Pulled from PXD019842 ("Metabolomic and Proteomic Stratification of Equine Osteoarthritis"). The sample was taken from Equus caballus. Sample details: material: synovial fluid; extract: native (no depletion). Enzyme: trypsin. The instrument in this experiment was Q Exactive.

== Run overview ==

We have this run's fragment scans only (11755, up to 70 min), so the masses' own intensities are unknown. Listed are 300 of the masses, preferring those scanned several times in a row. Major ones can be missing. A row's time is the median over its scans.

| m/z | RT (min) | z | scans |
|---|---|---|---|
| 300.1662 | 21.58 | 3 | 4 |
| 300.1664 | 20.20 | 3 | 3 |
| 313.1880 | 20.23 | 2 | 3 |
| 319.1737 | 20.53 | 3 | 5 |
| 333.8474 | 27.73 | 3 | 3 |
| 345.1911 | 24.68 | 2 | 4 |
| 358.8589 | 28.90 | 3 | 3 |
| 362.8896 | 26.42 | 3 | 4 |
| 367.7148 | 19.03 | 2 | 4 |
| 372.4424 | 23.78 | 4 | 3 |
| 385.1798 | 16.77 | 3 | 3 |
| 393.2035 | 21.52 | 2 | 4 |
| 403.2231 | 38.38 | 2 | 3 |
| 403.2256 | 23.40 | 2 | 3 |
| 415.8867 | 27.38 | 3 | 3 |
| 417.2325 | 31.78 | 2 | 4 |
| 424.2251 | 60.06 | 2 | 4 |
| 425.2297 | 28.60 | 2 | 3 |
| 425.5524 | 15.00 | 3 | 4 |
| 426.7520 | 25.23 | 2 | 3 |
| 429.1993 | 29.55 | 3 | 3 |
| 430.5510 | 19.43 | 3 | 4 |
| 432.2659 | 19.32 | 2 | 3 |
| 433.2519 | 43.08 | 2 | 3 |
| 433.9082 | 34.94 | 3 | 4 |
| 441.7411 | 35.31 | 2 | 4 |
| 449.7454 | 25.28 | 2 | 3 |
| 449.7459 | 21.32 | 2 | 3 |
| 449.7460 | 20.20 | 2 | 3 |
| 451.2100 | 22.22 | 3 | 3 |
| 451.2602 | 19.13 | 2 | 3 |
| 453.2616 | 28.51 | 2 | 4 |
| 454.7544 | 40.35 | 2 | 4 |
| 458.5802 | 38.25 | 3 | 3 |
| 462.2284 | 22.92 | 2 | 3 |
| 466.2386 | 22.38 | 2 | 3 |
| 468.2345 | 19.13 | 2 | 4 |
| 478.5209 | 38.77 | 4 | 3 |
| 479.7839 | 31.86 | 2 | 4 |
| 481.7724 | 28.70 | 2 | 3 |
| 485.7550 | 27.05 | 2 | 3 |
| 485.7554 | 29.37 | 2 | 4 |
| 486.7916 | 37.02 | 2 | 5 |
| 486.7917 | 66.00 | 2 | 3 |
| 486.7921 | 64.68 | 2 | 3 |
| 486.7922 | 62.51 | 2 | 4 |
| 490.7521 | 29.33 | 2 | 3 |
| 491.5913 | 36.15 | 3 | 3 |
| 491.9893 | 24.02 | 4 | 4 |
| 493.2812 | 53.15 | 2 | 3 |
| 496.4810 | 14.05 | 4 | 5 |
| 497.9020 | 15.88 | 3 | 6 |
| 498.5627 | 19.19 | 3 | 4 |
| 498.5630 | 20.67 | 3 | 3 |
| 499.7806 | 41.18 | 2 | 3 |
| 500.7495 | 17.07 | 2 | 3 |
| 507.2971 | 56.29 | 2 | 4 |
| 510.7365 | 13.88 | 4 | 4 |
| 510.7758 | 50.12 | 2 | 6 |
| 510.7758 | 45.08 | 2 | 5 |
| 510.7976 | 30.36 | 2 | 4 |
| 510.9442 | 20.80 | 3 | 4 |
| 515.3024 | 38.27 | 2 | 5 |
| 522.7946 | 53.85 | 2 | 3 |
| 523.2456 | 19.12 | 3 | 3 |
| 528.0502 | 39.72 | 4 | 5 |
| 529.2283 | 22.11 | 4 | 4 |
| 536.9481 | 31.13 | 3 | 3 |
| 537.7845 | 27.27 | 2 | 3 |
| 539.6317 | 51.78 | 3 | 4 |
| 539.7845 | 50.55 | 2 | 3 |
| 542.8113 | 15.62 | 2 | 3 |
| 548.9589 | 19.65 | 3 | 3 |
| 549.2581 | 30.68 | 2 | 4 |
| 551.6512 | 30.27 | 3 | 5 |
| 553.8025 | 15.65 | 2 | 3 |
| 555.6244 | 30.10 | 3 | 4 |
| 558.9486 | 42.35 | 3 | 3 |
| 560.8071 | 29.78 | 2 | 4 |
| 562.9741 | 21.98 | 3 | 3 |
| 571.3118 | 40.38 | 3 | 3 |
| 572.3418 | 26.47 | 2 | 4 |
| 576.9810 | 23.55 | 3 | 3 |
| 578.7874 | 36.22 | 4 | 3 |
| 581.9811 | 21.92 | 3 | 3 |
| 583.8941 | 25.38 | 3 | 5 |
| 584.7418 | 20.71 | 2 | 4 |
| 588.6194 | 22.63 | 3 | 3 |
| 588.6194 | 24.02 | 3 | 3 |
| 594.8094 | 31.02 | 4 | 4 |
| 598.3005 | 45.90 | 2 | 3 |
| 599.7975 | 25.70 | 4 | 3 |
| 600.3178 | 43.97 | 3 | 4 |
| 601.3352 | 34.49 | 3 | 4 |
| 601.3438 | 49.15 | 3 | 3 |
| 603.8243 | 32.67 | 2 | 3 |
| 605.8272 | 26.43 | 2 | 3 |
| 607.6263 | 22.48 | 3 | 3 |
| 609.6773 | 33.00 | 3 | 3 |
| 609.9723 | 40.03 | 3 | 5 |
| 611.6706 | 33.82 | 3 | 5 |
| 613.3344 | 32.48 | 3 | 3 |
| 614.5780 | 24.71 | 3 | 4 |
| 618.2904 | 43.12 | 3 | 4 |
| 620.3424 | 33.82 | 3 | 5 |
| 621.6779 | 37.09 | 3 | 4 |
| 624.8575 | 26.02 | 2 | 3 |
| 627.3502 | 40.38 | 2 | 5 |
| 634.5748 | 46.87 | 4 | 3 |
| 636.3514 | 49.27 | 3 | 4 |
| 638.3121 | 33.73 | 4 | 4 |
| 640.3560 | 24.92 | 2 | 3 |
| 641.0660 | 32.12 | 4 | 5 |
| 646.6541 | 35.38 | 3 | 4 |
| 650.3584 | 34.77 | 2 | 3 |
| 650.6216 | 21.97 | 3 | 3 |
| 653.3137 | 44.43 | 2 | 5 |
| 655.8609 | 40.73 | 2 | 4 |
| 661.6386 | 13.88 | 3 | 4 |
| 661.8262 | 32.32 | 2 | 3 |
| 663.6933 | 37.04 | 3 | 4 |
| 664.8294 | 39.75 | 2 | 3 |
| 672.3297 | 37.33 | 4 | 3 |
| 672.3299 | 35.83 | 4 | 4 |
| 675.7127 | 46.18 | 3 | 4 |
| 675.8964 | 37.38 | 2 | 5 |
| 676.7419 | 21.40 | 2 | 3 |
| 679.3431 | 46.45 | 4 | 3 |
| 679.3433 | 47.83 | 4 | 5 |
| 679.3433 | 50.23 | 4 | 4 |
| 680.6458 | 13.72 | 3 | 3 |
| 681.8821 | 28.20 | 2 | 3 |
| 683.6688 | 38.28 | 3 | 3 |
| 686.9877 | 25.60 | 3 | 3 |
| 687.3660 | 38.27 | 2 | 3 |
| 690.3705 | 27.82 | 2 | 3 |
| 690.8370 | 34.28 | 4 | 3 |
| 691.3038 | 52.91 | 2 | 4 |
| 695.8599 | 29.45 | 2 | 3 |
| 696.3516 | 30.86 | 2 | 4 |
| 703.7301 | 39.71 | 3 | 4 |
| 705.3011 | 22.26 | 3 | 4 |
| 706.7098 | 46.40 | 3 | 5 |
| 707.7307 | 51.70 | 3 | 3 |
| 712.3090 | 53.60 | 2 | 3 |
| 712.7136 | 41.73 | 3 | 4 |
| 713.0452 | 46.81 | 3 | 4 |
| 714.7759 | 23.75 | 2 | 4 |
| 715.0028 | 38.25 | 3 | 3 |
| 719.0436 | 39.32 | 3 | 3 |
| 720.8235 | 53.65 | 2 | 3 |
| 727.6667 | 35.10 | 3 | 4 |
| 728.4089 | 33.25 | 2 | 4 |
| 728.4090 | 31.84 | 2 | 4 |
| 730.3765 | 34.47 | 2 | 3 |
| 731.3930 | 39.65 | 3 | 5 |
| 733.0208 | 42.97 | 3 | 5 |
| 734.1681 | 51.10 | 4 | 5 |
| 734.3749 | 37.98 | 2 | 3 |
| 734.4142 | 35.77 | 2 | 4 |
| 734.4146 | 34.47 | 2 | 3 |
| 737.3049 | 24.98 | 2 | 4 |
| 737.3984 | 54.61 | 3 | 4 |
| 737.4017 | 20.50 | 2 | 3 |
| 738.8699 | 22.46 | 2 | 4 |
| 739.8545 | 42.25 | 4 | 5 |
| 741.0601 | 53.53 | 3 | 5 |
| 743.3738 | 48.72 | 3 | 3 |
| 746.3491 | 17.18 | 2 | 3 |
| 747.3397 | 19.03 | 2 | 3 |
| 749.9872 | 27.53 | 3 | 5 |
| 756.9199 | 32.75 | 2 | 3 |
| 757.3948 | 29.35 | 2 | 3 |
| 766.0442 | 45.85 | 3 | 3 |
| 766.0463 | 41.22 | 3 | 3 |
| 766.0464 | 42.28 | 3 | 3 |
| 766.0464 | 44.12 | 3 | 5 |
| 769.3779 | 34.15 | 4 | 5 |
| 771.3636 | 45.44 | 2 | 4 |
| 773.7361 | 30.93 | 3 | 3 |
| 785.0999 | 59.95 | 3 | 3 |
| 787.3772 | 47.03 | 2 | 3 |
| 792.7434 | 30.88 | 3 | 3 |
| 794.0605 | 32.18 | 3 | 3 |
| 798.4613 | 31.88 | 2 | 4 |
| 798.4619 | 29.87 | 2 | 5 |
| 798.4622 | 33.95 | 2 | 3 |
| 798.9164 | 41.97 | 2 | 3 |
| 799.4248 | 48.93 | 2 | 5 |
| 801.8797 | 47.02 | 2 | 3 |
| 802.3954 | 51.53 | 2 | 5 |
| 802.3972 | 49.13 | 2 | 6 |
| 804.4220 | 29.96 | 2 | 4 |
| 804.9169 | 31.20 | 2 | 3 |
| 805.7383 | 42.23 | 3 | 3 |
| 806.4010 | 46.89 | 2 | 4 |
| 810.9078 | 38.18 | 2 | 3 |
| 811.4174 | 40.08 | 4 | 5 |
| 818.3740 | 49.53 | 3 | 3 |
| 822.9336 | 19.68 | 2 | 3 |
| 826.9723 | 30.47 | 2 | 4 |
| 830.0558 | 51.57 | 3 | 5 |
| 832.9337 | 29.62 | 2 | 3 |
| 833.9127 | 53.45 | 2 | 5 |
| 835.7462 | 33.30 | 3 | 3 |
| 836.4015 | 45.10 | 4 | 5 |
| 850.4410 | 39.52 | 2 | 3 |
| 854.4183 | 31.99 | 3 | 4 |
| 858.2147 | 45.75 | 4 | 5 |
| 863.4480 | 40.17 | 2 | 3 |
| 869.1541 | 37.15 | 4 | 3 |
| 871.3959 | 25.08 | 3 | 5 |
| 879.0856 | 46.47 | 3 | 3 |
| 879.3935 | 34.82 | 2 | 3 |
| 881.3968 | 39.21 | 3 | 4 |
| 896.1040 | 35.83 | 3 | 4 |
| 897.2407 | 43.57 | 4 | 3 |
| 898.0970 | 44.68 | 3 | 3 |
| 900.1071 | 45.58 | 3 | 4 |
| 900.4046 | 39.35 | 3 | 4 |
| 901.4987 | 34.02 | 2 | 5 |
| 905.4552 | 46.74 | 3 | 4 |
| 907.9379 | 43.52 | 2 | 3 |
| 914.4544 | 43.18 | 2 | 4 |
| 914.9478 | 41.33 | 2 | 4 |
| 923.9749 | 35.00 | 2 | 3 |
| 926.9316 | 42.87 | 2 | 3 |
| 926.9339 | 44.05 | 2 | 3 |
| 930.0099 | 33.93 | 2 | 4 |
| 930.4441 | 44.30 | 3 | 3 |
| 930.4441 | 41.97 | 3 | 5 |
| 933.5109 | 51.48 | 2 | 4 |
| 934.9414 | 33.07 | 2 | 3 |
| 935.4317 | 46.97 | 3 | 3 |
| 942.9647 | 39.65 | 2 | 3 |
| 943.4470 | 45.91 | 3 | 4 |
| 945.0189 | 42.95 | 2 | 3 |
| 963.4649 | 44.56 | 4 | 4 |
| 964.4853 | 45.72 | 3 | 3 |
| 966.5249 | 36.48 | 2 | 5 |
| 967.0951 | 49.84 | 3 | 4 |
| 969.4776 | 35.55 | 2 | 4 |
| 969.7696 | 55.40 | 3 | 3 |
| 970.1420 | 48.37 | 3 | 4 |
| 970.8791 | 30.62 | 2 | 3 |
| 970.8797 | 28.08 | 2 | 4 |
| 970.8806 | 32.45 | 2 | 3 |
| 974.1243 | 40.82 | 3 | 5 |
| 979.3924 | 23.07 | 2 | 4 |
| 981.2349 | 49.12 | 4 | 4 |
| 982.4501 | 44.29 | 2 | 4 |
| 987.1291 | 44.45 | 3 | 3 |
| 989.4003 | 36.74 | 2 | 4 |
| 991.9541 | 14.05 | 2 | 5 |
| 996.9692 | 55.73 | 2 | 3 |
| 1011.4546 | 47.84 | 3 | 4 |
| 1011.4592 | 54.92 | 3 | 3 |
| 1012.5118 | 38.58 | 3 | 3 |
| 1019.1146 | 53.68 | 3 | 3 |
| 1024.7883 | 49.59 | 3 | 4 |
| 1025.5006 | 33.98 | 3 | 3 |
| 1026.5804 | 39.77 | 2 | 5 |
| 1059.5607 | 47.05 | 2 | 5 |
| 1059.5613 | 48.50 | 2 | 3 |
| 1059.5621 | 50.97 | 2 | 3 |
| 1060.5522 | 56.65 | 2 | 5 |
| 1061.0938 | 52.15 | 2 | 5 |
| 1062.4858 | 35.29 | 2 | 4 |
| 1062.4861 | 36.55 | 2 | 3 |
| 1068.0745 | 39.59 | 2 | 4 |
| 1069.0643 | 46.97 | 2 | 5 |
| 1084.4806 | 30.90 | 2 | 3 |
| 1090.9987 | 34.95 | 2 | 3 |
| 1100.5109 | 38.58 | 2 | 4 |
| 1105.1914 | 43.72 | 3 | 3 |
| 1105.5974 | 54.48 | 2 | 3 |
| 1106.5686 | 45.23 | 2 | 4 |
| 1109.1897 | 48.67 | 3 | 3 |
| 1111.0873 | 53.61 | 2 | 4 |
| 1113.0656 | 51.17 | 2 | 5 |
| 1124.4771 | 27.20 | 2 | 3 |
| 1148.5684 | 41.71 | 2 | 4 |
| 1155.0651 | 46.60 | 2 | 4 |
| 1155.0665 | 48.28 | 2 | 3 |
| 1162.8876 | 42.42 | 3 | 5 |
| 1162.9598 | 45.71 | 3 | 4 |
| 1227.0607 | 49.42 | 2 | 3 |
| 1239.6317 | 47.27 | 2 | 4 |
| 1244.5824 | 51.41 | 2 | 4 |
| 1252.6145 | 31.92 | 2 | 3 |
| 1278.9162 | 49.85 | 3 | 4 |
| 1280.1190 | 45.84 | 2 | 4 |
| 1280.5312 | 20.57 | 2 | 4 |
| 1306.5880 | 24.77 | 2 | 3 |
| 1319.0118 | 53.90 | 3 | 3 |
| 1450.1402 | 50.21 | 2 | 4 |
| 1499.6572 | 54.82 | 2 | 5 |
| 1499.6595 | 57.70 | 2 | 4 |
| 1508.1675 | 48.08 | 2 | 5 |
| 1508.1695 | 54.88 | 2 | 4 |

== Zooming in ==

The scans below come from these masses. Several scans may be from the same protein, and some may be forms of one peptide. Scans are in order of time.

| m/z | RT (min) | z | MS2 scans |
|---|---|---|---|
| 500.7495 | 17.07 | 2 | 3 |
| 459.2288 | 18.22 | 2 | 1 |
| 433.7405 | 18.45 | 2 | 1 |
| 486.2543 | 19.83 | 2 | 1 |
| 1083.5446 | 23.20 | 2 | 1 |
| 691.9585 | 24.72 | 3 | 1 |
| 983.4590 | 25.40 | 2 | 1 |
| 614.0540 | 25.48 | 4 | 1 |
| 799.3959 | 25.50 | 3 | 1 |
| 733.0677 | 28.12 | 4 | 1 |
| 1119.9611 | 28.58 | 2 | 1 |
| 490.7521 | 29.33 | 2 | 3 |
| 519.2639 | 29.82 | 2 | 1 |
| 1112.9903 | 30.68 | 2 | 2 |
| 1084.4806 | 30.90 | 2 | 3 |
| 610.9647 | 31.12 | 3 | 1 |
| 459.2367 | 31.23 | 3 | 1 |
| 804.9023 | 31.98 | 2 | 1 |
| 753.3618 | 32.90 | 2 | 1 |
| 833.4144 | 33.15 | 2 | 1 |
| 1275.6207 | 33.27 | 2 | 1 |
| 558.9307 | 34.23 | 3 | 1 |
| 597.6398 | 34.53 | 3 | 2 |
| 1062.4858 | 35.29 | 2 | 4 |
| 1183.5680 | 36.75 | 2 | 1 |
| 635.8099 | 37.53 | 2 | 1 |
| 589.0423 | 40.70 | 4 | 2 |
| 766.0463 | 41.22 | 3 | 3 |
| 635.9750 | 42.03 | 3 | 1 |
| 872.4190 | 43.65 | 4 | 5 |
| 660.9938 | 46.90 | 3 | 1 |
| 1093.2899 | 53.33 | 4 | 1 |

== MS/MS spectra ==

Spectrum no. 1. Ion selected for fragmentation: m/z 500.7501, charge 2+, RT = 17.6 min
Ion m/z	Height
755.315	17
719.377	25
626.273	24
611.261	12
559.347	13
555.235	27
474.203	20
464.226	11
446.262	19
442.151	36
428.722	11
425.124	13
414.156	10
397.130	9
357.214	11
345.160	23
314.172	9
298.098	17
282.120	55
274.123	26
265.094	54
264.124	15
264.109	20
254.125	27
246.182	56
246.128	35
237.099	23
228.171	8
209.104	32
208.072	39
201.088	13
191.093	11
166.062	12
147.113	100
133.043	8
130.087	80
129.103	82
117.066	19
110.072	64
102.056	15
Proposed peptides:
#1 [+57.0215]-SHC[+57.0215]IAEVK, probability 90%
Source protein: Albumin (ALB, P35747)
Identified fragments: Imm-E (102.056); Imm-H (110.072); a(1) (117.066); y(1)-H2O (129.103); y(1)-NH3 (130.087); Imm-C(cam) (133.043); y(1) (147.113); AE internal (201.088); y(2)-H2O (228.171); C[+57.0215]I-CO internal (246.128); y(2) (246.182); a(2) (254.125); b(2)-H2O (264.109); C[+57.0215]I internal (274.123); b(2) (282.120); HC[+57.0215] internal (298.098); IAE internal (314.172); C[+57.0215]IA internal (345.160); y(3)-H2O (357.214); a(3) (414.156); y(7)++ (428.722); b(3) (442.151); y(4) (446.262); C[+57.0215]IAE internal (474.203); b(4) (555.235); y(5) (559.347); b(5) (626.273); y(6) (719.377); b(6) (755.315)

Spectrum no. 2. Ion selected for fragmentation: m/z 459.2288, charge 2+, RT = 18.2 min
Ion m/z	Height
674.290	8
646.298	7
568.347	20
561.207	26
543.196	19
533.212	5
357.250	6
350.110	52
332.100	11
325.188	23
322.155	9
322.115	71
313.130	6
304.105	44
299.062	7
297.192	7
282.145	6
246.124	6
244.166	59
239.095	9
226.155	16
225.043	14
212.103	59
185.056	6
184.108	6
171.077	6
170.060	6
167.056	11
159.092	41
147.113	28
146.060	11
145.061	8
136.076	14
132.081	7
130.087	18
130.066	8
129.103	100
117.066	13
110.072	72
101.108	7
Proposed peptides: no reliable match

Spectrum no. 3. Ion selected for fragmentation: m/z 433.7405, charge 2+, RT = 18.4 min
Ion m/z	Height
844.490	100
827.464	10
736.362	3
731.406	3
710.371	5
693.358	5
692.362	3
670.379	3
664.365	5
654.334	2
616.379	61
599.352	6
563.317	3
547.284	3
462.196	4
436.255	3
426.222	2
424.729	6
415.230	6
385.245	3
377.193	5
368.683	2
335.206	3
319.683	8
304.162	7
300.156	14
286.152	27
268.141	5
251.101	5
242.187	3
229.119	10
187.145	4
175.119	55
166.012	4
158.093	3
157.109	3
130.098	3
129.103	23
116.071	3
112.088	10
Proposed peptides:
#1 LDALKER plus a sodium ion in place of a proton (+21.982 Da), site not determined, probability 90%
Source protein: Albumin (ALB, P35747)
Identified fragments: Imm-R-NH3 (112.088); y(1)-H2O (157.109); y(1)-NH3 (158.093); y(1) (175.119); LK internal (242.187); b(2) (251.101); y(2)-H2O (286.152); y(2) (304.162); y(6)-NH3++ (368.683); y(6)++ (377.193); y(3)-NH3 (415.230); b(5) (563.317); y(5)-NH3 (599.352); y(5) (616.379); a(6) (664.365); b(6) (692.362); y(6)-NH3 (736.362)

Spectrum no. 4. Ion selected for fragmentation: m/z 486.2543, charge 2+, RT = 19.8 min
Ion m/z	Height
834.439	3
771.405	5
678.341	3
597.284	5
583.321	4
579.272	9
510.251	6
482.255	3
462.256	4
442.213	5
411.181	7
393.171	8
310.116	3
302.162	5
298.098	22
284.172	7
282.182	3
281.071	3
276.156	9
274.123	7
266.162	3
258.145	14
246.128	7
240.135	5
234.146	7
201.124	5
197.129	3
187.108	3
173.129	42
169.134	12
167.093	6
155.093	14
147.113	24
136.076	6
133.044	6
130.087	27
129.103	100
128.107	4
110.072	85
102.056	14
Proposed peptides:
#1 HC[+57.0215]LVSVEK, probability 99%
Source protein: Vitamin K-dependent protein S (PROS1, A0A3Q2HAN3)
Identified fragments: Imm-E (102.056); Imm-H (110.072); y(1)-H2O (129.103); y(1)-NH3 (130.087); Imm-C(cam) (133.044); y(1) (147.113); VS internal (187.108); C[+57.0215]L-CO internal (246.128); y(2)-H2O (258.145); C[+57.0215]L internal (274.123); y(2) (276.156); b(2) (298.098); b(3)-H2O (393.171); b(3) (411.181); y(4) (462.256); a(4) (482.255); b(4) (510.251); b(5)-H2O (579.272); b(5) (597.284); b(6)-H2O (678.341); y(7) (834.439)

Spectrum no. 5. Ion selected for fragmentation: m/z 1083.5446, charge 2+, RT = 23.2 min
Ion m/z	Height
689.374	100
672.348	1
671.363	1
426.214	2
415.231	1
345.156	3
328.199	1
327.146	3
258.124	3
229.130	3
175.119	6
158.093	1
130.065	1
Proposed peptides: none found

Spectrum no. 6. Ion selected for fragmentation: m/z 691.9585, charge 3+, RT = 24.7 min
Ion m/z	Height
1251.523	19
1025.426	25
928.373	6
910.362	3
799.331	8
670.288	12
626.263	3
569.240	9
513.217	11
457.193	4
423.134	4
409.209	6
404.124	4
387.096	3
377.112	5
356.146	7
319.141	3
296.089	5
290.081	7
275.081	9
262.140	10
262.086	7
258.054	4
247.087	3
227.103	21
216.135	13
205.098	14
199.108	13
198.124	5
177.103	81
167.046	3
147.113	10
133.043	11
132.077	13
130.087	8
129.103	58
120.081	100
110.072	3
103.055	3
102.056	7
Proposed peptides:
#1 GFNC[+57.0215]ESKPEPEETC[+57.0215]FDK, probability 99%
Source protein: Fibronectin (FN1, Q28377)
Identified fragments: Imm-E (102.056); Imm-F (120.081); y(1)-H2O (129.103); y(1)-NH3 (130.087); Imm-C(cam) (133.043); y(1) (147.113); a(2) (177.103); SK-H2O internal (198.124); PE-CO internal (199.108); b(2) (205.098); SK internal (216.135); PE internal (227.103); NC[+57.0215]-CO internal (247.087); TC[+57.0215] internal (262.086); y(2) (262.140); NC[+57.0215] internal (275.081); C[+57.0215]E internal (290.081); b(3) (319.141); EPE internal (356.146); C[+57.0215]ES internal (377.112); NC[+57.0215]E internal (404.124); y(3) (409.209); C[+57.0215]FD internal (423.134); PEET internal (457.193); y(8)++ (513.217); y(4) (569.240); y(10)++ (626.263); y(5) (670.288); y(6) (799.331); y(7)-H2O (910.362); y(7) (928.373); y(8) (1025.426); y(10) (1251.523)

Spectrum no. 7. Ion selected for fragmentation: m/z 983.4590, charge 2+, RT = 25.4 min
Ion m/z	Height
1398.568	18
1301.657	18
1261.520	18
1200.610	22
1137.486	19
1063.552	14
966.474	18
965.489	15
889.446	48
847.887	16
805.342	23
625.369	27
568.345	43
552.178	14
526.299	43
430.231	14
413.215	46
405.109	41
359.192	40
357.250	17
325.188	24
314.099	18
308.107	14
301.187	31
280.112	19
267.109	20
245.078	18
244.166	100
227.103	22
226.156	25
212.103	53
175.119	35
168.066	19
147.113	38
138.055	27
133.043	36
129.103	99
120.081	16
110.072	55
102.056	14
Proposed peptides:
#1 N[+0.9840]EC[+57.0215]FLTHKDDHPNLPK, probability 98%
Source protein: Albumin (ALB, P35747)
Identified fragments: Imm-E (102.056); Imm-H (110.072); Imm-F (120.081); y(1)-H2O (129.103); Imm-C(cam) (133.043); y(1) (147.113); y(2)-H2O (226.156); y(2) (244.166); b(2) (245.078); PNL internal (325.188); y(3) (357.250); b(3) (405.109); b(4) (552.178); y(5) (568.345); b(13)++ (805.342); y(9) (1063.552); y(10) (1200.610); b(10) (1261.520); y(11) (1301.657); b(11) (1398.568)

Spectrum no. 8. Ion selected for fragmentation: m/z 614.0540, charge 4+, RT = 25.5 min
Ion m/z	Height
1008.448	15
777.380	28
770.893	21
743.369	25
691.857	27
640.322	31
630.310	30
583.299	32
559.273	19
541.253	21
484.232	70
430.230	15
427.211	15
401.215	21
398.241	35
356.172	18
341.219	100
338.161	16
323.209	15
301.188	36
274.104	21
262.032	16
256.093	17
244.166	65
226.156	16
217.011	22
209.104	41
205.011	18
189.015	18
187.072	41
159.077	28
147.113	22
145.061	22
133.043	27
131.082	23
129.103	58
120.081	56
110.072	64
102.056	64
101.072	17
Proposed peptides:
#1 HAFAGVGSGESASGEAFH[+57.0215]VEKPPK, probability 20%
#2 HAFAGVGSGESASGEAFHVEK[+57.0215]PPK, probability 5%
#3 HAFAGVGSGESASGEAFHVE[+57.0215]KPPK, probability 5%
#4 HAFAGVGSGESASGE[+57.0215]AFHVEKPPK, probability 5%
Too few site-determining ions to place the modification firmly.
Source protein: Alpha-2-HS-glycoprotein (AHSG, A0A5F5Q0V8), if the peptide is right
Identified fragments (best match): Imm-E (102.056); Imm-H (110.072); Imm-F (120.081); y(1)-H2O (129.103); SA-CO internal (131.082); GS internal (145.061); y(1) (147.113); SA internal (159.077); GE internal (187.072); b(2) (209.104); y(2)-H2O (226.156); y(2) (244.166); SGE-H2O internal (256.093); SGE internal (274.104); y(3)-H2O (323.209); b(3)-H2O (338.161); y(3) (341.219); b(3) (356.172); b(4) (427.211); b(5) (484.232); b(6) (583.299); b(7) (640.322); y(12)++ (691.857); y(14)++ (770.893)

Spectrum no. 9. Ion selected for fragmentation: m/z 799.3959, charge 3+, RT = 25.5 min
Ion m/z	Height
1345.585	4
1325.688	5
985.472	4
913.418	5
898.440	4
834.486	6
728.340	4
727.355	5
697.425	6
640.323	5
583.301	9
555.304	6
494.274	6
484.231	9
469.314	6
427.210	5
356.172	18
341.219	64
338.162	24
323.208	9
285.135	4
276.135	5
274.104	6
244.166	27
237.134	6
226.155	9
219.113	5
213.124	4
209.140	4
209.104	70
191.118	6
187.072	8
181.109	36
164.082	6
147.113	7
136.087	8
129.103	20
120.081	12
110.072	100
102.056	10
Proposed peptides:
#1 HAFAGVGSGESASGEAFHVEKPPK, probability 99%
Source protein: Alpha-2-HS-glycoprotein (AHSG, A0A5F5Q0V8)
Identified fragments: Imm-E (102.056); Imm-H (110.072); Imm-F (120.081); y(1)-H2O (129.103); y(1) (147.113); a(2) (181.109); GE internal (187.072); AF-CO internal (191.118); b(2) (209.104); HV-CO internal (209.140); AF internal (219.113); y(2)-H2O (226.155); HV internal (237.134); y(2) (244.166); SGE internal (274.104); FAG internal (276.135); FH internal (285.135); y(3)-H2O (323.208); b(3)-H2O (338.162); y(3) (341.219); b(3) (356.172); b(4) (427.210); y(4) (469.314); b(5) (484.231); HVEK internal (494.274); a(6) (555.304); b(6) (583.301); b(7) (640.323); y(6) (697.425); b(8) (727.355); y(7) (834.486); y(18)-H2O++ (898.440); b(10) (913.418); y(12) (1325.688)

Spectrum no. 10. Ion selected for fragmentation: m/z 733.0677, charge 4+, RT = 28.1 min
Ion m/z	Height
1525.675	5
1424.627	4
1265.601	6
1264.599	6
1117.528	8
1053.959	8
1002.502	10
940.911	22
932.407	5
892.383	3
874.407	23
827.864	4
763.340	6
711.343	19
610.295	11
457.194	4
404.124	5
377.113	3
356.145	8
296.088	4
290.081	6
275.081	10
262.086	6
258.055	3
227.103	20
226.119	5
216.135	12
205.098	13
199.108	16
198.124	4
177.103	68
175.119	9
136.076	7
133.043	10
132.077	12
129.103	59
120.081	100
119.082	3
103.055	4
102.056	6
Against scan 6, this peptide measures about 855.39 Da heavier. The peaks in common include that scan's b(2). Shifted by that mass: scan 6's y(1) to 1002.502 (y(8) here), y(2) to 1117.528 (y(9) here), y(3) to 1264.599 (y(10) here), y(4) to 1424.627 (y(11) here), y(5) to 1525.675 (y(12) here).
Proposed peptides:
#1 GFNC[+57.0215]ESKPEPEETC[+57.0215]FDKYTGNTYR, probability 99%
Source protein: Fibronectin (FN1, Q28377)
Identified fragments: Imm-E (102.056); Imm-F (120.081); Imm-C(cam) (133.043); Imm-Y (136.076); y(1) (175.119); a(2) (177.103); SK-H2O internal (198.124); PE-CO internal (199.108); b(2) (205.098); SK internal (216.135); PE internal (227.103); TC[+57.0215] internal (262.086); NC[+57.0215] internal (275.081); C[+57.0215]E internal (290.081); EPE internal (356.145); C[+57.0215]ES internal (377.113); NC[+57.0215]E internal (404.124); PEET internal (457.194); y(5) (610.295); y(6) (711.343); y(12)++ (763.340); y(13)++ (827.864); y(7) (874.407); y(14)++ (892.383); y(15)-NH3++ (932.407); y(15)++ (940.911); y(8) (1002.502); y(17)++ (1053.959); y(9) (1117.528); y(10) (1264.599); y(10) isotope (1265.601); y(11) (1424.627); y(12) (1525.675)

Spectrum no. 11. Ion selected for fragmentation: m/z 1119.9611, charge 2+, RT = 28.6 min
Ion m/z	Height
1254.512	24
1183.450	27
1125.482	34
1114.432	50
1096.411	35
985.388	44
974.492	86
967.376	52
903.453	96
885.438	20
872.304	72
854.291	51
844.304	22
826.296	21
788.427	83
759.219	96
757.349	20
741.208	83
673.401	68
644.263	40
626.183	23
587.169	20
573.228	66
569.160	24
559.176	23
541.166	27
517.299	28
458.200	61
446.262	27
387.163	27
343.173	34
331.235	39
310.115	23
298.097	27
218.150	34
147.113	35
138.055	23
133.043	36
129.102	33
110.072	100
Proposed peptides:
#1 EC[+57.0215]C[+57.0215]HGDLLEC[+47.9847]ADDRADLAK, probability 90%
Source protein: Albumin (ALB, P35747)
Identified fragments: Imm-H (110.072); y(1)-H2O (129.102); Imm-C(cam) (133.043); y(1) (147.113); y(2) (218.150); C[+57.0215]H internal (298.097); HGD internal (310.115); y(3) (331.235); DRA internal (343.173); DDR internal (387.163); y(4) (446.262); ADDR internal (458.200); y(5) (517.299); a(4) (559.176); b(4)-H2O (569.160); b(4) (587.169); b(5)-H2O (626.183); y(6) (673.401); b(6)-H2O (741.208); b(6) (759.219); y(7) (788.427); a(7) (844.304); b(7)-H2O (854.291); b(7) (872.304); y(8)-H2O (885.438); y(8) (903.453); b(8)-H2O (967.376); y(9) (974.492); b(8) (985.388); b(9)-H2O (1096.411); b(9) (1114.432); y(10) (1125.482)

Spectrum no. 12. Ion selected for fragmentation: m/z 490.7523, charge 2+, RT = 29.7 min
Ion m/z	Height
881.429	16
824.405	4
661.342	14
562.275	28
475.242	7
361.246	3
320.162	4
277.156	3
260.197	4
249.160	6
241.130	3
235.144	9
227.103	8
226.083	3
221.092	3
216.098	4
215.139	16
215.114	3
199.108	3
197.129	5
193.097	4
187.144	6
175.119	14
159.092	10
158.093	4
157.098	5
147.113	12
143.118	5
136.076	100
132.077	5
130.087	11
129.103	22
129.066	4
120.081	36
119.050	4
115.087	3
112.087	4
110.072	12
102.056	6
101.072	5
Proposed peptides:
#1 VGYVSGWGR, probability 99%
Source protein: Haptoglobin (LOC100067869, F6XWM5)
Identified fragments: Imm-R-NH3 (112.087); a(2) (129.103); Imm-Y (136.076); b(2) (157.098); y(1)-NH3 (158.093); Imm-W (159.092); y(1) (175.119); GY-CO internal (193.097); y(2)-NH3 (215.114); GY internal (221.092); b(3) (320.162); y(4) (475.242); y(5) (562.275); y(6) (661.342); y(7) (824.405); y(8) (881.429)

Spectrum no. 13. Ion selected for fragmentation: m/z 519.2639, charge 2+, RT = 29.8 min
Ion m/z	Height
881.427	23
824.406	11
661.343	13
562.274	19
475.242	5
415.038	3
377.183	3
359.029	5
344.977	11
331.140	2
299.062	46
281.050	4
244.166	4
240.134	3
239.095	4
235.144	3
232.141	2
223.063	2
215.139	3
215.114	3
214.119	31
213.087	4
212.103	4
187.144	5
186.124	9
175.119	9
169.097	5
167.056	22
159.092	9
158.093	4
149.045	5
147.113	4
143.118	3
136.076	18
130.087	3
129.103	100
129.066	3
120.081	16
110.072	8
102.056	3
Compared with scan 12, the neutral mass is about 57.02 Da heavier. The peaks in common include that scan's y(1), y(4), y(5), y(6), y(7) and y(8). Shifted by that mass: scan 12's b(2) to 214.119, b(3) to 377.183.
Proposed peptides:
#1 [+57.0215]-VGYVSGWGR, probability 85%
Source protein: Haptoglobin (LOC100067869, F6XWM5)
Identified fragments: a(1) (129.103); Imm-Y (136.076); y(1)-NH3 (158.093); Imm-W (159.092); y(1) (175.119); a(2) (186.124); b(2) (214.119); y(2)-NH3 (215.114); y(2) (232.141); SGW internal (331.140); b(3) (377.183); y(4) (475.242); y(5) (562.274); y(6) (661.343); y(7) (824.406); y(8) (881.427)

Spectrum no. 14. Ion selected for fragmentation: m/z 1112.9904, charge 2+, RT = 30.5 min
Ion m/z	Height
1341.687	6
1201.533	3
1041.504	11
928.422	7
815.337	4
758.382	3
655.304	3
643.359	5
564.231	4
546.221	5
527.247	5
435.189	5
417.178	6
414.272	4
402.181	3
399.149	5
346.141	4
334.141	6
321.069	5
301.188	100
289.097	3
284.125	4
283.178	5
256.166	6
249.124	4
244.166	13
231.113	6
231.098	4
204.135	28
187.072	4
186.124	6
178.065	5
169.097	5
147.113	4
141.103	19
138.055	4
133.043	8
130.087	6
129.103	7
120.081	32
Proposed peptides:
#1 ADFTEC[+57.0215]C[+57.0215]PADDKAGC[+57.0215]LIPK[+57.0215], probability 35%
Source protein: a variant or close relative of Albumin (ALB, P35747), if the peptide is right
Identified fragments: Imm-F (120.081); Imm-C(cam) (133.043); PA-CO internal (141.103); PA internal (169.097); y(1)-H2O (186.124); b(2) (187.072); y(1) (204.135); TE internal (231.098); FT-H2O internal (231.113); FT internal (249.124); y(2)-H2O (283.178); PAD internal (284.125); AGC[+57.0215] internal (289.097); y(2) (301.188); C[+57.0215]C[+57.0215] internal (321.069); b(3) (334.141); PADD internal (399.149); AGC[+57.0215]L internal (402.181); y(3) (414.272); b(4)-H2O (417.178); b(4) (435.189); PADDK internal (527.247); b(5)-H2O (546.221); b(5) (564.231); y(12) (1341.687)

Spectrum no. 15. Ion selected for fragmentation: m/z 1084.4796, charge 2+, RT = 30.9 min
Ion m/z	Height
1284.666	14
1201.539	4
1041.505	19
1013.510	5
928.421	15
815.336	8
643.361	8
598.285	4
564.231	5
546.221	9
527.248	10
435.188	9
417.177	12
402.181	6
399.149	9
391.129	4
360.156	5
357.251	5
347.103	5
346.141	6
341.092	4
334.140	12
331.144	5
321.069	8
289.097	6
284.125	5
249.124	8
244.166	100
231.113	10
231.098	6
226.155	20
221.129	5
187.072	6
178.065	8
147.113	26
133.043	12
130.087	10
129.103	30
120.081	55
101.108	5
Proposed peptides:
#1 ADFTEC[+57.0215]C[+57.0215]PADDKAGC[+57.0215]LIPK, probability 90%
Source protein: a variant or close relative of Albumin (ALB, P35747)
Identified fragments: Imm-K (101.108); Imm-F (120.081); y(1)-H2O (129.103); y(1)-NH3 (130.087); Imm-C(cam) (133.043); y(1) (147.113); b(2) (187.072); FT-CO internal (221.129); y(2)-H2O (226.155); TE internal (231.098); FT-H2O internal (231.113); y(2) (244.166); FT internal (249.124); PAD internal (284.125); AGC[+57.0215] internal (289.097); C[+57.0215]C[+57.0215] internal (321.069); GC[+57.0215]L internal (331.144); b(3) (334.140); y(3) (357.251); TEC[+57.0215] internal (391.129); PADD internal (399.149); AGC[+57.0215]L internal (402.181); b(4)-H2O (417.177); b(4) (435.188); PADDK internal (527.248); b(5)-H2O (546.221); b(5) (564.231); PADDKA internal (598.285); y(12) (1284.666)

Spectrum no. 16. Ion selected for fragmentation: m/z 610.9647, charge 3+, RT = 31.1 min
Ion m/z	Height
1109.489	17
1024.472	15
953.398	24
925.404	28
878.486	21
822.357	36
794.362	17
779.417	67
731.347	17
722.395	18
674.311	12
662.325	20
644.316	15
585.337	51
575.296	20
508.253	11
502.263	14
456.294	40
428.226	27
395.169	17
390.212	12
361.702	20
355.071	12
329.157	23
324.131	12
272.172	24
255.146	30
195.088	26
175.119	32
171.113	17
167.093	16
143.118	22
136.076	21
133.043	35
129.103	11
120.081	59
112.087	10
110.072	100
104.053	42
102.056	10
Proposed peptides:
#1 RGDVFSC[+57.0215]MVGHEALPR, probability 99%
Source protein: Ig-like domain-containing protein (A0A9L0SDG9)
Identified fragments: Imm-E (102.056); Imm-M (104.053); Imm-H (110.072); Imm-R-NH3 (112.087); Imm-F (120.081); Imm-C(cam) (133.043); GH-CO internal (167.093); y(1) (175.119); GH internal (195.088); y(2)-NH3 (255.146); y(2) (272.172); GHE internal (324.131); b(3) (329.157); y(6)++ (361.702); y(7)++ (390.212); GHEA internal (395.169); b(4) (428.226); y(4) (456.294); b(5) (575.296); y(5) (585.337); b(6)-H2O (644.316); b(6) (662.325); y(6) (722.395); y(7) (779.417); a(7) (794.362); b(7) (822.357); y(8) (878.486); a(8) (925.404); b(8) (953.398); b(10) (1109.489)

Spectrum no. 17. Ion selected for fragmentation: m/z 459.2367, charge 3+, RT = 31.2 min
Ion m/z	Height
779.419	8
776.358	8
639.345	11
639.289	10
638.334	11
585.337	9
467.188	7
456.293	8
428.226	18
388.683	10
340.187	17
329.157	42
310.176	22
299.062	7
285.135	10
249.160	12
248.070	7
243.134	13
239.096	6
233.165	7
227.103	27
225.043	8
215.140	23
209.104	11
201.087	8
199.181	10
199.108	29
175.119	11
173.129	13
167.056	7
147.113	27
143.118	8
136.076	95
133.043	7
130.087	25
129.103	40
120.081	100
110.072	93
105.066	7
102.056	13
Proposed peptides:
#1 PELLFHAEEYK, probability 99%
Source protein: Albumin (ALB, P35747)
Identified fragments: Imm-E (102.056); Imm-H (110.072); Imm-F (120.081); y(1)-H2O (129.103); y(1)-NH3 (130.087); Imm-Y (136.076); y(1) (147.113); a(2) (199.108); AE internal (201.087); HA internal (209.104); EL-CO internal (215.140); b(2) (227.103); EL internal (243.134); FH internal (285.135); y(2) (310.176); b(3) (340.187); y(6)++ (388.683); HAEE internal (467.188); y(6) (776.358)

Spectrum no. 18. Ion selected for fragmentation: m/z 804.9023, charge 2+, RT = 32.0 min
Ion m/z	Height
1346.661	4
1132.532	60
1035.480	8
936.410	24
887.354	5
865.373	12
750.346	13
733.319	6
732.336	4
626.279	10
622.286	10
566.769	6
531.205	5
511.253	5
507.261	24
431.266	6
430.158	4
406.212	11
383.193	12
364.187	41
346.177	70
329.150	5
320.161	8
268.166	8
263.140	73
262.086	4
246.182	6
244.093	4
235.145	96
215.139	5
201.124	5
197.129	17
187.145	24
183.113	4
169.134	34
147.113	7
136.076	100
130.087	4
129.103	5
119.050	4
Proposed peptides:
#1 YVTLPVADQDTC[+57.0215]VK, probability 99%
Source protein: Haptoglobin (LOC100067869, F6XWM5)
Identified fragments: y(1)-H2O (129.103); y(1)-NH3 (130.087); Imm-Y (136.076); y(1) (147.113); PV-CO internal (169.134); VT-H2O internal (183.113); TL-CO internal (187.145); PV internal (197.129); VT internal (201.124); TL internal (215.139); a(2) (235.145); DQ internal (244.093); y(2) (246.182); TC[+57.0215] internal (262.086); b(2) (263.140); PVA internal (268.166); b(3)-H2O (346.177); b(3) (364.187); PVAD internal (383.193); y(3) (406.212); ADQD internal (430.158); y(4) (507.261); PVADQ internal (511.253); y(10)++ (566.769); y(5) (622.286); PVADQD internal (626.279); y(6)-H2O (732.336); y(6)-NH3 (733.319); y(6) (750.346); y(7) (865.373); y(8) (936.410); y(9) (1035.480); y(10) (1132.532); y(12) (1346.661)

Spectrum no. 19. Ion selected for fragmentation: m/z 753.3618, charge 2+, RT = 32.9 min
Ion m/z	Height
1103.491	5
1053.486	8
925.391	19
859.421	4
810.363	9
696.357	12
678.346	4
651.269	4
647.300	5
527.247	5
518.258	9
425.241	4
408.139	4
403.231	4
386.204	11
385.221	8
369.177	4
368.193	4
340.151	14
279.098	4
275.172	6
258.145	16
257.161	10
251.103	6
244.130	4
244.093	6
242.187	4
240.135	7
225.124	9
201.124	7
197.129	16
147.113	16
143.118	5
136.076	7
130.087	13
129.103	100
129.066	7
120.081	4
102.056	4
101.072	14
Proposed peptides:
#1 [-17.0265]-QIDLKDYEDQQK, probability 99%
Source protein: Fibrinogen alpha chain (FGA, A0A3Q2HTG2)
Identified fragments: Imm-Q (101.072); Imm-E (102.056); y(1)-H2O (129.103); y(1)-NH3 (130.087); Imm-Y (136.076); y(1) (147.113); a(2) (197.129); b(2) (225.124); LK internal (242.187); DQ internal (244.093); KD internal (244.130); DY-CO internal (251.103); y(2)-H2O (257.161); y(2)-NH3 (258.145); y(2) (275.172); DY internal (279.098); b(3) (340.151); y(3)-H2O (385.221); y(3)-NH3 (386.204); y(3) (403.231); DYE internal (408.139); y(4) (518.258); y(8)++ (527.247); y(5) (647.300); b(6)-H2O (678.346); b(6) (696.357); y(6) (810.363); b(7) (859.421); y(7) (925.391); y(8) (1053.486); b(9) (1103.491)

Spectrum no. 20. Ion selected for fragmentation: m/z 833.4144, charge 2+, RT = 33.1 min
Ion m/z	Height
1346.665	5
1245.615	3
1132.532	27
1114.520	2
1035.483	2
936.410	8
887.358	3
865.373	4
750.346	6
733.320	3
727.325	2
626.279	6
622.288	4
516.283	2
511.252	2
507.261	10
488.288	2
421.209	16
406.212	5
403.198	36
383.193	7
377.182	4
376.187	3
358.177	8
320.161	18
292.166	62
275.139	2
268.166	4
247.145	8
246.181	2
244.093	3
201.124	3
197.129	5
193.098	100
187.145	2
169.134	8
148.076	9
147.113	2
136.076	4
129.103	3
Against scan 18, the neutral mass is about 57.02 Da heavier. The peaks in common include scan 18's y(4), y(5), y(6), y(7), y(8), y(9), y(10) and y(12). Moved by the same mass: scan 18's b(2) to 320.161, b(3) to 421.209.
Proposed peptides:
#1 [+57.0215]-YVTLPVADQDTC[+57.0215]VK, probability 70%
Source protein: Haptoglobin (LOC100067869, F6XWM5), if the peptide is right
Identified fragments: y(1)-H2O (129.103); Imm-Y (136.076); y(1) (147.113); PV-CO internal (169.134); a(1) (193.098); PV internal (197.129); VT internal (201.124); DQ internal (244.093); y(2) (246.181); PVA internal (268.166); a(2) (292.166); b(2) (320.161); PVAD internal (383.193); b(3)-H2O (403.198); y(3) (406.212); b(3) (421.209); y(4) (507.261); PVADQ internal (511.252); b(4)-H2O (516.283); y(5) (622.288); PVADQD internal (626.279); y(6)-NH3 (733.320); y(6) (750.346); y(7) (865.373); y(8) (936.410); y(9) (1035.483); y(10)-H2O (1114.520); y(10) (1132.532); y(11) (1245.615); y(12) (1346.665)

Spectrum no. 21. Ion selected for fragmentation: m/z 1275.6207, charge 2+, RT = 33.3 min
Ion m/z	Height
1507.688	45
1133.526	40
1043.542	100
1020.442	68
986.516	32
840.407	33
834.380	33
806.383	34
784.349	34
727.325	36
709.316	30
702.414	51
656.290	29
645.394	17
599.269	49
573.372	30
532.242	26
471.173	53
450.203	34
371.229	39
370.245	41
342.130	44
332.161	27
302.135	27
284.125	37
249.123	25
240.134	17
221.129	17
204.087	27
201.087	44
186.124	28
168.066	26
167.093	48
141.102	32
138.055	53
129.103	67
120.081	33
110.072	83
Proposed peptides:
#1 AETFTFHADIC[+57.0215]TLPEDEK[+57.0215]QIK, probability 35%
Source protein: Albumin (ALB, P35747), if the peptide is right
Identified fragments: Imm-H (110.072); Imm-F (120.081); y(1)-H2O (129.103); b(2) (201.087); TF-CO internal (221.129); TF internal (249.123); b(3)-H2O (284.125); b(3) (302.135); PED internal (342.130); y(3)-H2O (370.245); y(3)-NH3 (371.229); PEDE internal (471.173); b(5)-H2O (532.242); y(4) (573.372); PEDEK[+57.0215] internal (656.290); y(5) (702.414); PEDEK[+57.0215]Q internal (784.349); a(7) (806.383); b(7) (834.380); b(9) (1020.442); y(8) (1043.542); b(10) (1133.526); b(13) (1507.688)

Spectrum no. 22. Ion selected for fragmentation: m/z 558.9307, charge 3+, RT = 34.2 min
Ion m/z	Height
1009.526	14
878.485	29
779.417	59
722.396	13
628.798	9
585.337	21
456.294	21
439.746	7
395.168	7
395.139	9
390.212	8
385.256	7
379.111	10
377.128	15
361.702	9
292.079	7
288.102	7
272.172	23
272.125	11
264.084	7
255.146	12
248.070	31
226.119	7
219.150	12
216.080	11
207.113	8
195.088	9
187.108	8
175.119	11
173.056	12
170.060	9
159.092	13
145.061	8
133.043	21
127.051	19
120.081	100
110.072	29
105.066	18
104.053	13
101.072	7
Compared with scan 16, the neutral mass is about 156.10 Da lighter. The peaks in common include that scan's y(2), y(4), y(5), y(6), y(6)++, y(7), y(7)++ and y(8). Shifted by that mass: scan 16's b(3) to 173.056 (b(2) here), b(4) to 272.125 (b(3) here).
Proposed peptides:
#1 GDVFSC[+57.0215]MVGHEALPR, probability 99%
Source protein: Ig-like domain-containing protein (A0A9L0SDG9)
Identified fragments: Imm-M (104.053); Imm-H (110.072); Imm-F (120.081); Imm-C(cam) (133.043); a(2) (145.061); b(2) (173.056); y(1) (175.119); GH internal (195.088); SC[+57.0215] internal (248.070); y(2)-NH3 (255.146); C[+57.0215]M-CO internal (264.084); b(3) (272.125); y(2) (272.172); C[+57.0215]M internal (292.079); y(6)++ (361.702); FSC[+57.0215]-H2O internal (377.128); SC[+57.0215]M internal (379.111); y(3) (385.256); y(7)++ (390.212); FSC[+57.0215] internal (395.139); GHEA internal (395.168); y(8)++ (439.746); y(4) (456.294); y(5) (585.337); y(11)++ (628.798); y(6) (722.396); y(7) (779.417); y(8) (878.485); y(9) (1009.526)

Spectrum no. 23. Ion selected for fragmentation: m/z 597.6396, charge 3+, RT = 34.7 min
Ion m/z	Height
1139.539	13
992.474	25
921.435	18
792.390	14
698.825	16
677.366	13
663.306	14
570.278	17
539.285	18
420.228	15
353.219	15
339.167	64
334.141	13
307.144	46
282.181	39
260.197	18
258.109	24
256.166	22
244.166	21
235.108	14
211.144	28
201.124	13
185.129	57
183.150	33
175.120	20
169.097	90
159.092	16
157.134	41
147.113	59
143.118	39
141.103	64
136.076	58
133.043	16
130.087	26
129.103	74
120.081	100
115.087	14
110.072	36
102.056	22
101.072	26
Proposed peptides:
#1 LPALAADFAEDKEIC[+57.0215]K, probability 99%
Source protein: Albumin (ALB, P35747)
Identified fragments: Imm-E (102.056); Imm-F (120.081); y(1)-H2O (129.103); y(1)-NH3 (130.087); Imm-C(cam) (133.043); y(1) (147.113); a(2) (183.150); b(2) (211.144); ALA internal (256.166); AAD internal (258.109); b(3) (282.181); y(2) (307.144); ADF internal (334.141); PALA internal (353.219); y(3) (420.228); PALAAD internal (539.285); y(9)++ (570.278); y(11)++ (663.306); y(5) (677.366); y(12)++ (698.825); y(6) (792.390); y(7) (921.435); y(8) (992.474); y(9) (1139.539)

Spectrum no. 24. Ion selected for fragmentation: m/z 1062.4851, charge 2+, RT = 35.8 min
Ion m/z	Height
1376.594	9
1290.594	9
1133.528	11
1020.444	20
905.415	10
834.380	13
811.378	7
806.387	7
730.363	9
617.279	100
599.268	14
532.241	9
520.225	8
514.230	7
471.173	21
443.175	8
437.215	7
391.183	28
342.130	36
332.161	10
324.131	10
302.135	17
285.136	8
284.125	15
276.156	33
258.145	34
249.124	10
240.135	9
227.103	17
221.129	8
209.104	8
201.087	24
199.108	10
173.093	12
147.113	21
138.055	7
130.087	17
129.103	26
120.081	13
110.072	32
Proposed peptides:
#1 AETFTFHADIC[+57.0215]TLPEDEK, probability 99%
Source protein: Albumin (ALB, P35747)
Identified fragments: Imm-H (110.072); Imm-F (120.081); y(1)-H2O (129.103); y(1)-NH3 (130.087); y(1) (147.113); a(2) (173.093); PE-CO internal (199.108); b(2) (201.087); HA internal (209.104); TF-CO internal (221.129); PE internal (227.103); TF internal (249.124); y(2)-H2O (258.145); y(2) (276.156); b(3)-H2O (284.125); FH internal (285.136); b(3) (302.135); HAD internal (324.131); PED internal (342.130); y(3) (391.183); HADI internal (437.215); PEDE internal (471.173); y(4) (520.225); b(5)-H2O (532.241); y(5)-H2O (599.268); y(5) (617.279); y(6) (730.363); a(7) (806.387); b(7) (834.380); b(8) (905.415); b(9) (1020.444); b(10) (1133.528); y(11) (1290.594); b(12)-H2O (1376.594)

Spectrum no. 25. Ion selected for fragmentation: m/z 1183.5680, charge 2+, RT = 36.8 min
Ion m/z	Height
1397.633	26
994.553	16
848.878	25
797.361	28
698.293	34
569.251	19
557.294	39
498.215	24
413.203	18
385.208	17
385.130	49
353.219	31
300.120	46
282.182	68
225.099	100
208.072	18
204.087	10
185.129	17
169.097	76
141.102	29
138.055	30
Proposed peptides:
#1 SHC[+57.0215]IAEVKEDDLPSDLPALAAD, probability 90%
Source protein: Albumin (ALB, P35747)
Identified fragments: PA-CO internal (141.102); PA internal (169.097); IA internal (185.129); b(2) (225.099); LPA internal (282.182); PSD internal (300.120); PALA internal (353.219); b(3) (385.130); DLPS internal (413.203); b(4) (498.215); y(6) (557.294); b(5) (569.251); b(6) (698.293); b(7) (797.361); b(15)++ (848.878); b(12) (1397.633)

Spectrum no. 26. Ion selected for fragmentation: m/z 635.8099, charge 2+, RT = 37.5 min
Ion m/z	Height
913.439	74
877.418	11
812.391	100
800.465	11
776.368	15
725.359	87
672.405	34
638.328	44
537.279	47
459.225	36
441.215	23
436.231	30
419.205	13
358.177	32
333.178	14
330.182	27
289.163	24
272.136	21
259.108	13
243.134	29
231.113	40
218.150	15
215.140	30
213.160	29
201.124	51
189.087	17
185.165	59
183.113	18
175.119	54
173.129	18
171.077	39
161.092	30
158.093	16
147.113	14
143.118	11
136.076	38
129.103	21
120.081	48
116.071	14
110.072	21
Proposed peptides:
#1 [-17.0265]-QFVTSSTTFNR, probability 99%
Source protein: Fibrinogen alpha chain (FGA, A0A3Q2HTG2)
Identified fragments: Imm-F (120.081); y(1)-NH3 (158.093); TS-CO internal (161.092); TS-H2O internal (171.077); VT-CO internal (173.129); y(1) (175.119); VT-H2O internal (183.113); TS internal (189.087); VT internal (201.124); a(2) (231.113); b(2) (259.108); y(2)-NH3 (272.136); y(2) (289.163); a(3) (330.182); b(3) (358.177); y(3)-NH3 (419.205); y(3) (436.231); b(4)-H2O (441.215); b(4) (459.225); y(4) (537.279); y(5) (638.328); y(6) (725.359); y(7) (812.391); y(8) (913.439)

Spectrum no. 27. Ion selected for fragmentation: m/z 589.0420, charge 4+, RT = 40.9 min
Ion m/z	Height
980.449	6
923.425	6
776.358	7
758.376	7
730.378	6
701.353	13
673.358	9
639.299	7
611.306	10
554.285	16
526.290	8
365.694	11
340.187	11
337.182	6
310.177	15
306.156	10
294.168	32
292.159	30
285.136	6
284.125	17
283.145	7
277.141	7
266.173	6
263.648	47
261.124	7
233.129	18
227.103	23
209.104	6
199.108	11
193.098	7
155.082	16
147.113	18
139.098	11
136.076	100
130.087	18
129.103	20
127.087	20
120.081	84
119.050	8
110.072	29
Proposed peptides: none found

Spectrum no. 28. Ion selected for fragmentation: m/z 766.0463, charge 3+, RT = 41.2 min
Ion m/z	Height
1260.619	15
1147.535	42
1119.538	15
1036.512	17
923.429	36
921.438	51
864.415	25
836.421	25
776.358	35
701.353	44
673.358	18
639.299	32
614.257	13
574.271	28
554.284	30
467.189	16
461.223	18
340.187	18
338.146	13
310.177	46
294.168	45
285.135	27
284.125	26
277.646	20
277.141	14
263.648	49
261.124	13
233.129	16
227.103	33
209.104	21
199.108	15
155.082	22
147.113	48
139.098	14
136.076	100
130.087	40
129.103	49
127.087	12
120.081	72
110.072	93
Relative to scan 17, this peptide measures about 920.43 Da heavier. Recurring here: scan 17's y(1), y(2) and y(6). Shifted by that mass: scan 17's b(2) to 1147.535 (b(9) here), b(3) to 1260.619 (b(10) here).
Proposed peptides:
#1 RHPYFYGPELLFHAEEYK, probability 99%
Source protein: Albumin (ALB, P35747)
Identified fragments: Imm-H (110.072); Imm-F (120.081); GP-CO internal (127.087); y(1)-H2O (129.103); y(1)-NH3 (130.087); Imm-Y (136.076); y(1) (147.113); GP internal (155.082); PE-CO internal (199.108); HA internal (209.104); PE internal (227.103); PY-CO internal (233.129); PY internal (261.124); b(2)-NH3 (277.141); b(4)++ (277.646); GPE internal (284.125); FH internal (285.135); b(2) (294.168); y(2) (310.177); HAE internal (338.146); PEL internal (340.187); b(7)++ (461.223); HAEE internal (467.189); b(4) (554.284); b(9)++ (574.271); y(5) (639.299); a(5) (673.358); b(5) (701.353); y(6) (776.358); a(6) (836.421); b(6) (864.415); b(7) (921.438); y(7) (923.429); y(8) (1036.512); a(9) (1119.538); b(9) (1147.535); b(10) (1260.619)

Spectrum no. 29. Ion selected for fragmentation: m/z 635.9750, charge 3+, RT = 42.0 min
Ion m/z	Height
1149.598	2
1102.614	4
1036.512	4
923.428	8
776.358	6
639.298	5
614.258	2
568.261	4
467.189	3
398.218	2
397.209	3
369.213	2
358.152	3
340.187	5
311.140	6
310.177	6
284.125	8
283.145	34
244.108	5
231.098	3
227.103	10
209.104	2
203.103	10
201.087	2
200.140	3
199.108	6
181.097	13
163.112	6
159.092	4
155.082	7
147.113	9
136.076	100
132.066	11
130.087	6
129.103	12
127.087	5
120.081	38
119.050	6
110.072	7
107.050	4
Compared with scan 28, the neutral mass is about 390.21 Da lighter. Shared peaks include that scan's y(1), y(2), y(5), y(6), y(7) and y(8). Shifted by that mass: that scan's b(5) to 311.140 (b(2) here).
Proposed peptides:
#1 YFYGPELLFHAEEYK, probability 99%
Source protein: Albumin (ALB, P35747)
Identified fragments: Imm-H (110.072); Imm-F (120.081); GP-CO internal (127.087); y(1)-H2O (129.103); y(1)-NH3 (130.087); Imm-Y (136.076); y(1) (147.113); GP internal (155.082); PE-CO internal (199.108); AE internal (201.087); HA internal (209.104); PE internal (227.103); a(2) (283.145); GPE internal (284.125); y(2) (310.177); b(2) (311.140); PEL internal (340.187); GPEL internal (397.209); LFH internal (398.218); HAEE internal (467.189); y(4) (568.261); y(5) (639.298); y(6) (776.358); y(7) (923.428); y(8) (1036.512); y(9) (1149.598)

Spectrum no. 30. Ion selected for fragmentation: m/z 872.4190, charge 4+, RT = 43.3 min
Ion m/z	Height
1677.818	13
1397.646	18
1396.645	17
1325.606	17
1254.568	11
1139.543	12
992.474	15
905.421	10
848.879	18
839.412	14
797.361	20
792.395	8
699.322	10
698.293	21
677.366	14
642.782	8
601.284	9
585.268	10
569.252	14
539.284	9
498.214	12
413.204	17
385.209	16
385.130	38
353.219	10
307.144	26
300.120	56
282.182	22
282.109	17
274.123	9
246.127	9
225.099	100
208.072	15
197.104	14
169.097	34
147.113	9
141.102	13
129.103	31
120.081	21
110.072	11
Relative to scan 25, the neutral mass is about 1120.53 Da heavier. Shared peaks include scan 25's b(2), b(3), b(4), b(5), b(6), b(7), b(12) and b(15)++. Moved by the same mass: scan 25's y(6) to 1677.818 (y(15) here).
Proposed peptides:
#1 SHC[+57.0215]IAEVKEDDLPSDLPALAADFAEDKEIC[+57.0215]K, probability 99%
Source protein: Albumin (ALB, P35747)
Identified fragments: Imm-H (110.072); Imm-F (120.081); y(1)-H2O (129.103); PA-CO internal (141.102); y(1) (147.113); PA internal (169.097); a(2) (197.104); b(2) (225.099); C[+57.0215]I-CO internal (246.127); C[+57.0215]I internal (274.123); PSD-H2O internal (282.109); LPA internal (282.182); PSD internal (300.120); y(2) (307.144); PALA internal (353.219); b(3) (385.130); DLPS internal (413.204); b(4) (498.214); PALAAD internal (539.284); b(5) (569.252); b(10)++ (585.268); b(11)++ (642.782); y(5) (677.366); b(6) (698.293); b(12)++ (699.322); y(6) (792.395); b(7) (797.361); y(15)++ (839.412); b(15)++ (848.879); b(16)++ (905.421); y(8) (992.474); y(9) (1139.543); y(10) (1254.568); y(11) (1325.606); y(12) (1396.645); b(12) (1397.646); y(15) (1677.818)

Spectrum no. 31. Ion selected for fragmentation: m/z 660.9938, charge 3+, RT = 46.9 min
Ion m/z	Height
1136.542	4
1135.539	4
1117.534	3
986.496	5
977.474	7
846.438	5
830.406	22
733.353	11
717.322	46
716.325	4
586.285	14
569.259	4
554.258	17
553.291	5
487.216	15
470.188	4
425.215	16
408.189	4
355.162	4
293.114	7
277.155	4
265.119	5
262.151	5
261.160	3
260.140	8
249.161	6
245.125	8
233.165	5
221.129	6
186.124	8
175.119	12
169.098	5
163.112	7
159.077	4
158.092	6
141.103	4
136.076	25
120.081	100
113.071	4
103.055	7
Proposed peptides:
#1 [+57.0215]-DAKDVFLGTFLYEYSR, probability 70%
Source protein: Albumin (ALB, P35747), if the peptide is right
Identified fragments: Imm-F (120.081); Imm-Y (136.076); y(1)-NH3 (158.092); GT internal (159.077); y(1) (175.119); FL-CO internal (233.165); y(2)-NH3 (245.125); LY-CO internal (249.161); FL internal (261.160); y(2) (262.151); YE-CO internal (265.119); LY internal (277.155); YE internal (293.114); b(3)-NH3 (355.162); y(3)-NH3 (408.189); y(3) (425.215); b(4)-NH3 (470.188); b(4) (487.216); y(4) (554.258); b(5)-NH3 (569.259); b(5) (586.285); b(6)-NH3 (716.325); y(5) (717.322); b(6) (733.353); y(6) (830.406); b(7) (846.438); y(7) (977.474); b(9)-H2O (986.496); y(9)-H2O (1117.534); y(9) (1135.539); y(9) isotope (1136.542)

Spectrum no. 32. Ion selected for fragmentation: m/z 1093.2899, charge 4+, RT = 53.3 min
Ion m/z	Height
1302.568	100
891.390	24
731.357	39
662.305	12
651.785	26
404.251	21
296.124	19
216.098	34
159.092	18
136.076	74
Proposed peptides:
#1 AM[+15.9949]EVDERPTEQYSDIGGLDKQIQELVEAIVLPMN[+0.9840]HKEK, probability 30%
#2 VTWGKSGVVTNYPPSEAEGLYTVISQLSLSADQC[+57.0215]PDDASVK with an M+1 precursor, probability 15%
#3 AM[+15.9949]EVDERPTEQYSDIGGLDKQIQELVEAIVLPMNHKEK with an M+1 precursor, probability 10%
#4 AM[+15.9949]EVDERPTEQYSDIGGLDKQ[+0.9840]IQELVEAIVLPMNHKEK, probability 5%
Source protein: 26S proteasome regulatory subunit 6A (PSMC3, F6R449), if the peptide is right
Identified fragments (best match): Imm-Y (136.076); y(3) (404.251); b(11)++ (651.785); b(11) (1302.568)

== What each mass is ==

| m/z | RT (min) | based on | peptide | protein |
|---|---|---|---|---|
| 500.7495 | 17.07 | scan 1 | [+57.0215]-SHC[+57.0215]IAEVK | ALB |
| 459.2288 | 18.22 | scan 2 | unlabelled | - |
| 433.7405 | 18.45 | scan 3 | LDALKER, carrying a sodium ion in place of a proton (+21.982 Da) at an undetermined site | ALB |
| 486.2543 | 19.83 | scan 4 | HC[+57.0215]LVSVEK | PROS1 |
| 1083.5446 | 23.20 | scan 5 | unlabelled | - |
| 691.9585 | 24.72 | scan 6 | GFNC[+57.0215]ESKPEPEETC[+57.0215]FDK | FN1 |
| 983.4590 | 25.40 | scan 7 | N[+0.9840]EC[+57.0215]FLTHKDDHPNLPK | ALB |
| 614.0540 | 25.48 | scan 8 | HAFAGVGSGESASGEAFH[+57.0215]VEKPPK (only a guess) | AHSG, if the peptide is right |
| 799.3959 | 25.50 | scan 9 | HAFAGVGSGESASGEAFHVEKPPK | AHSG |
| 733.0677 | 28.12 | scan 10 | GFNC[+57.0215]ESKPEPEETC[+57.0215]FDKYTGNTYR | FN1 |
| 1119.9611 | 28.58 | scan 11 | EC[+57.0215]C[+57.0215]HGDLLEC[+47.9847]ADDRADLAK | ALB |
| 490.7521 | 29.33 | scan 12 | VGYVSGWGR | Haptoglobin (F6XWM5) |
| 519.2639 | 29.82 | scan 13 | [+57.0215]-VGYVSGWGR | Haptoglobin (F6XWM5) |
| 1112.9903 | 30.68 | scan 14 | ADFTEC[+57.0215]C[+57.0215]PADDKAGC[+57.0215]LIPK[+57.0215] (only a guess) | a variant or close relative of ALB, if the peptide is right |
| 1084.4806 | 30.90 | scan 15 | ADFTEC[+57.0215]C[+57.0215]PADDKAGC[+57.0215]LIPK | a variant or close relative of ALB |
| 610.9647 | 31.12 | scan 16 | RGDVFSC[+57.0215]MVGHEALPR | Ig-like domain-containing protein (A0A9L0SDG9) |
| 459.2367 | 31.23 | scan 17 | PELLFHAEEYK | ALB |
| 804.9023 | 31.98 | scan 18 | YVTLPVADQDTC[+57.0215]VK | Haptoglobin (F6XWM5) |
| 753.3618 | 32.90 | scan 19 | [-17.0265]-QIDLKDYEDQQK | FGA |
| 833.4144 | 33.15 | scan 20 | [+57.0215]-YVTLPVADQDTC[+57.0215]VK (uncertain) | Haptoglobin (F6XWM5), if the peptide is right |
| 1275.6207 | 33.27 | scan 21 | AETFTFHADIC[+57.0215]TLPEDEK[+57.0215]QIK (only a guess) | ALB, if the peptide is right |
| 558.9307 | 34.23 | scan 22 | GDVFSC[+57.0215]MVGHEALPR | Ig-like domain-containing protein (A0A9L0SDG9) |
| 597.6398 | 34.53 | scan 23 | LPALAADFAEDKEIC[+57.0215]K | ALB |
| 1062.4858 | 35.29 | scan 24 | AETFTFHADIC[+57.0215]TLPEDEK | ALB |
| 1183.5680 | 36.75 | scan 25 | SHC[+57.0215]IAEVKEDDLPSDLPALAAD | ALB |
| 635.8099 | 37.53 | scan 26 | [-17.0265]-QFVTSSTTFNR | FGA |
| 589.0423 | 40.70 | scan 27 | unlabelled | - |
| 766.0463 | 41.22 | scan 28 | RHPYFYGPELLFHAEEYK | ALB |
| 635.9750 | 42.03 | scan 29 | YFYGPELLFHAEEYK | ALB |
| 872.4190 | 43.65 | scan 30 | SHC[+57.0215]IAEVKEDDLPSDLPALAADFAEDKEIC[+57.0215]K | ALB |
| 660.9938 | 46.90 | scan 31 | [+57.0215]-DAKDVFLGTFLYEYSR (uncertain) | ALB, if the peptide is right |
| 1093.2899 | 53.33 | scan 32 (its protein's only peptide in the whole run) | AM[+15.9949]EVDERPTEQYSDIGGLDKQIQELVEAIVLPMN[+0.9840]HKEK (only a guess) | PSMC3, if the peptide is right (rests on one peptide) |

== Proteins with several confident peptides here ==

- Scans 1, 3, 7, 11, 15, 17, 23, 24, 25, 28, 29 and 30: 12 peptides of Albumin (ALB, P35747) or of its close relatives. Scans 14, 21 and 31 may belong here too.
- Scans 6 and 10: 2 peptides of Fibronectin (FN1, Q28377). These scans cover residues 84-107 of its 2477 residues.
- Scans 12, 13 and 18: 2 peptides of Haptoglobin (LOC100067869, F6XWM5). These scans cover residues 238-246 and 258-271 of its 366 residues. Scan 20 may belong here too.
- Scans 16 and 22: 2 peptides of Ig-like domain-containing protein (A0A9L0SDG9). These scans cover residues 339-354 of its 385 residues.
- Scans 19 and 26: 2 peptides of Fibrinogen alpha chain (FGA, A0A3Q2HTG2). These scans cover residues 188-199 and 669-679 of its 733 residues.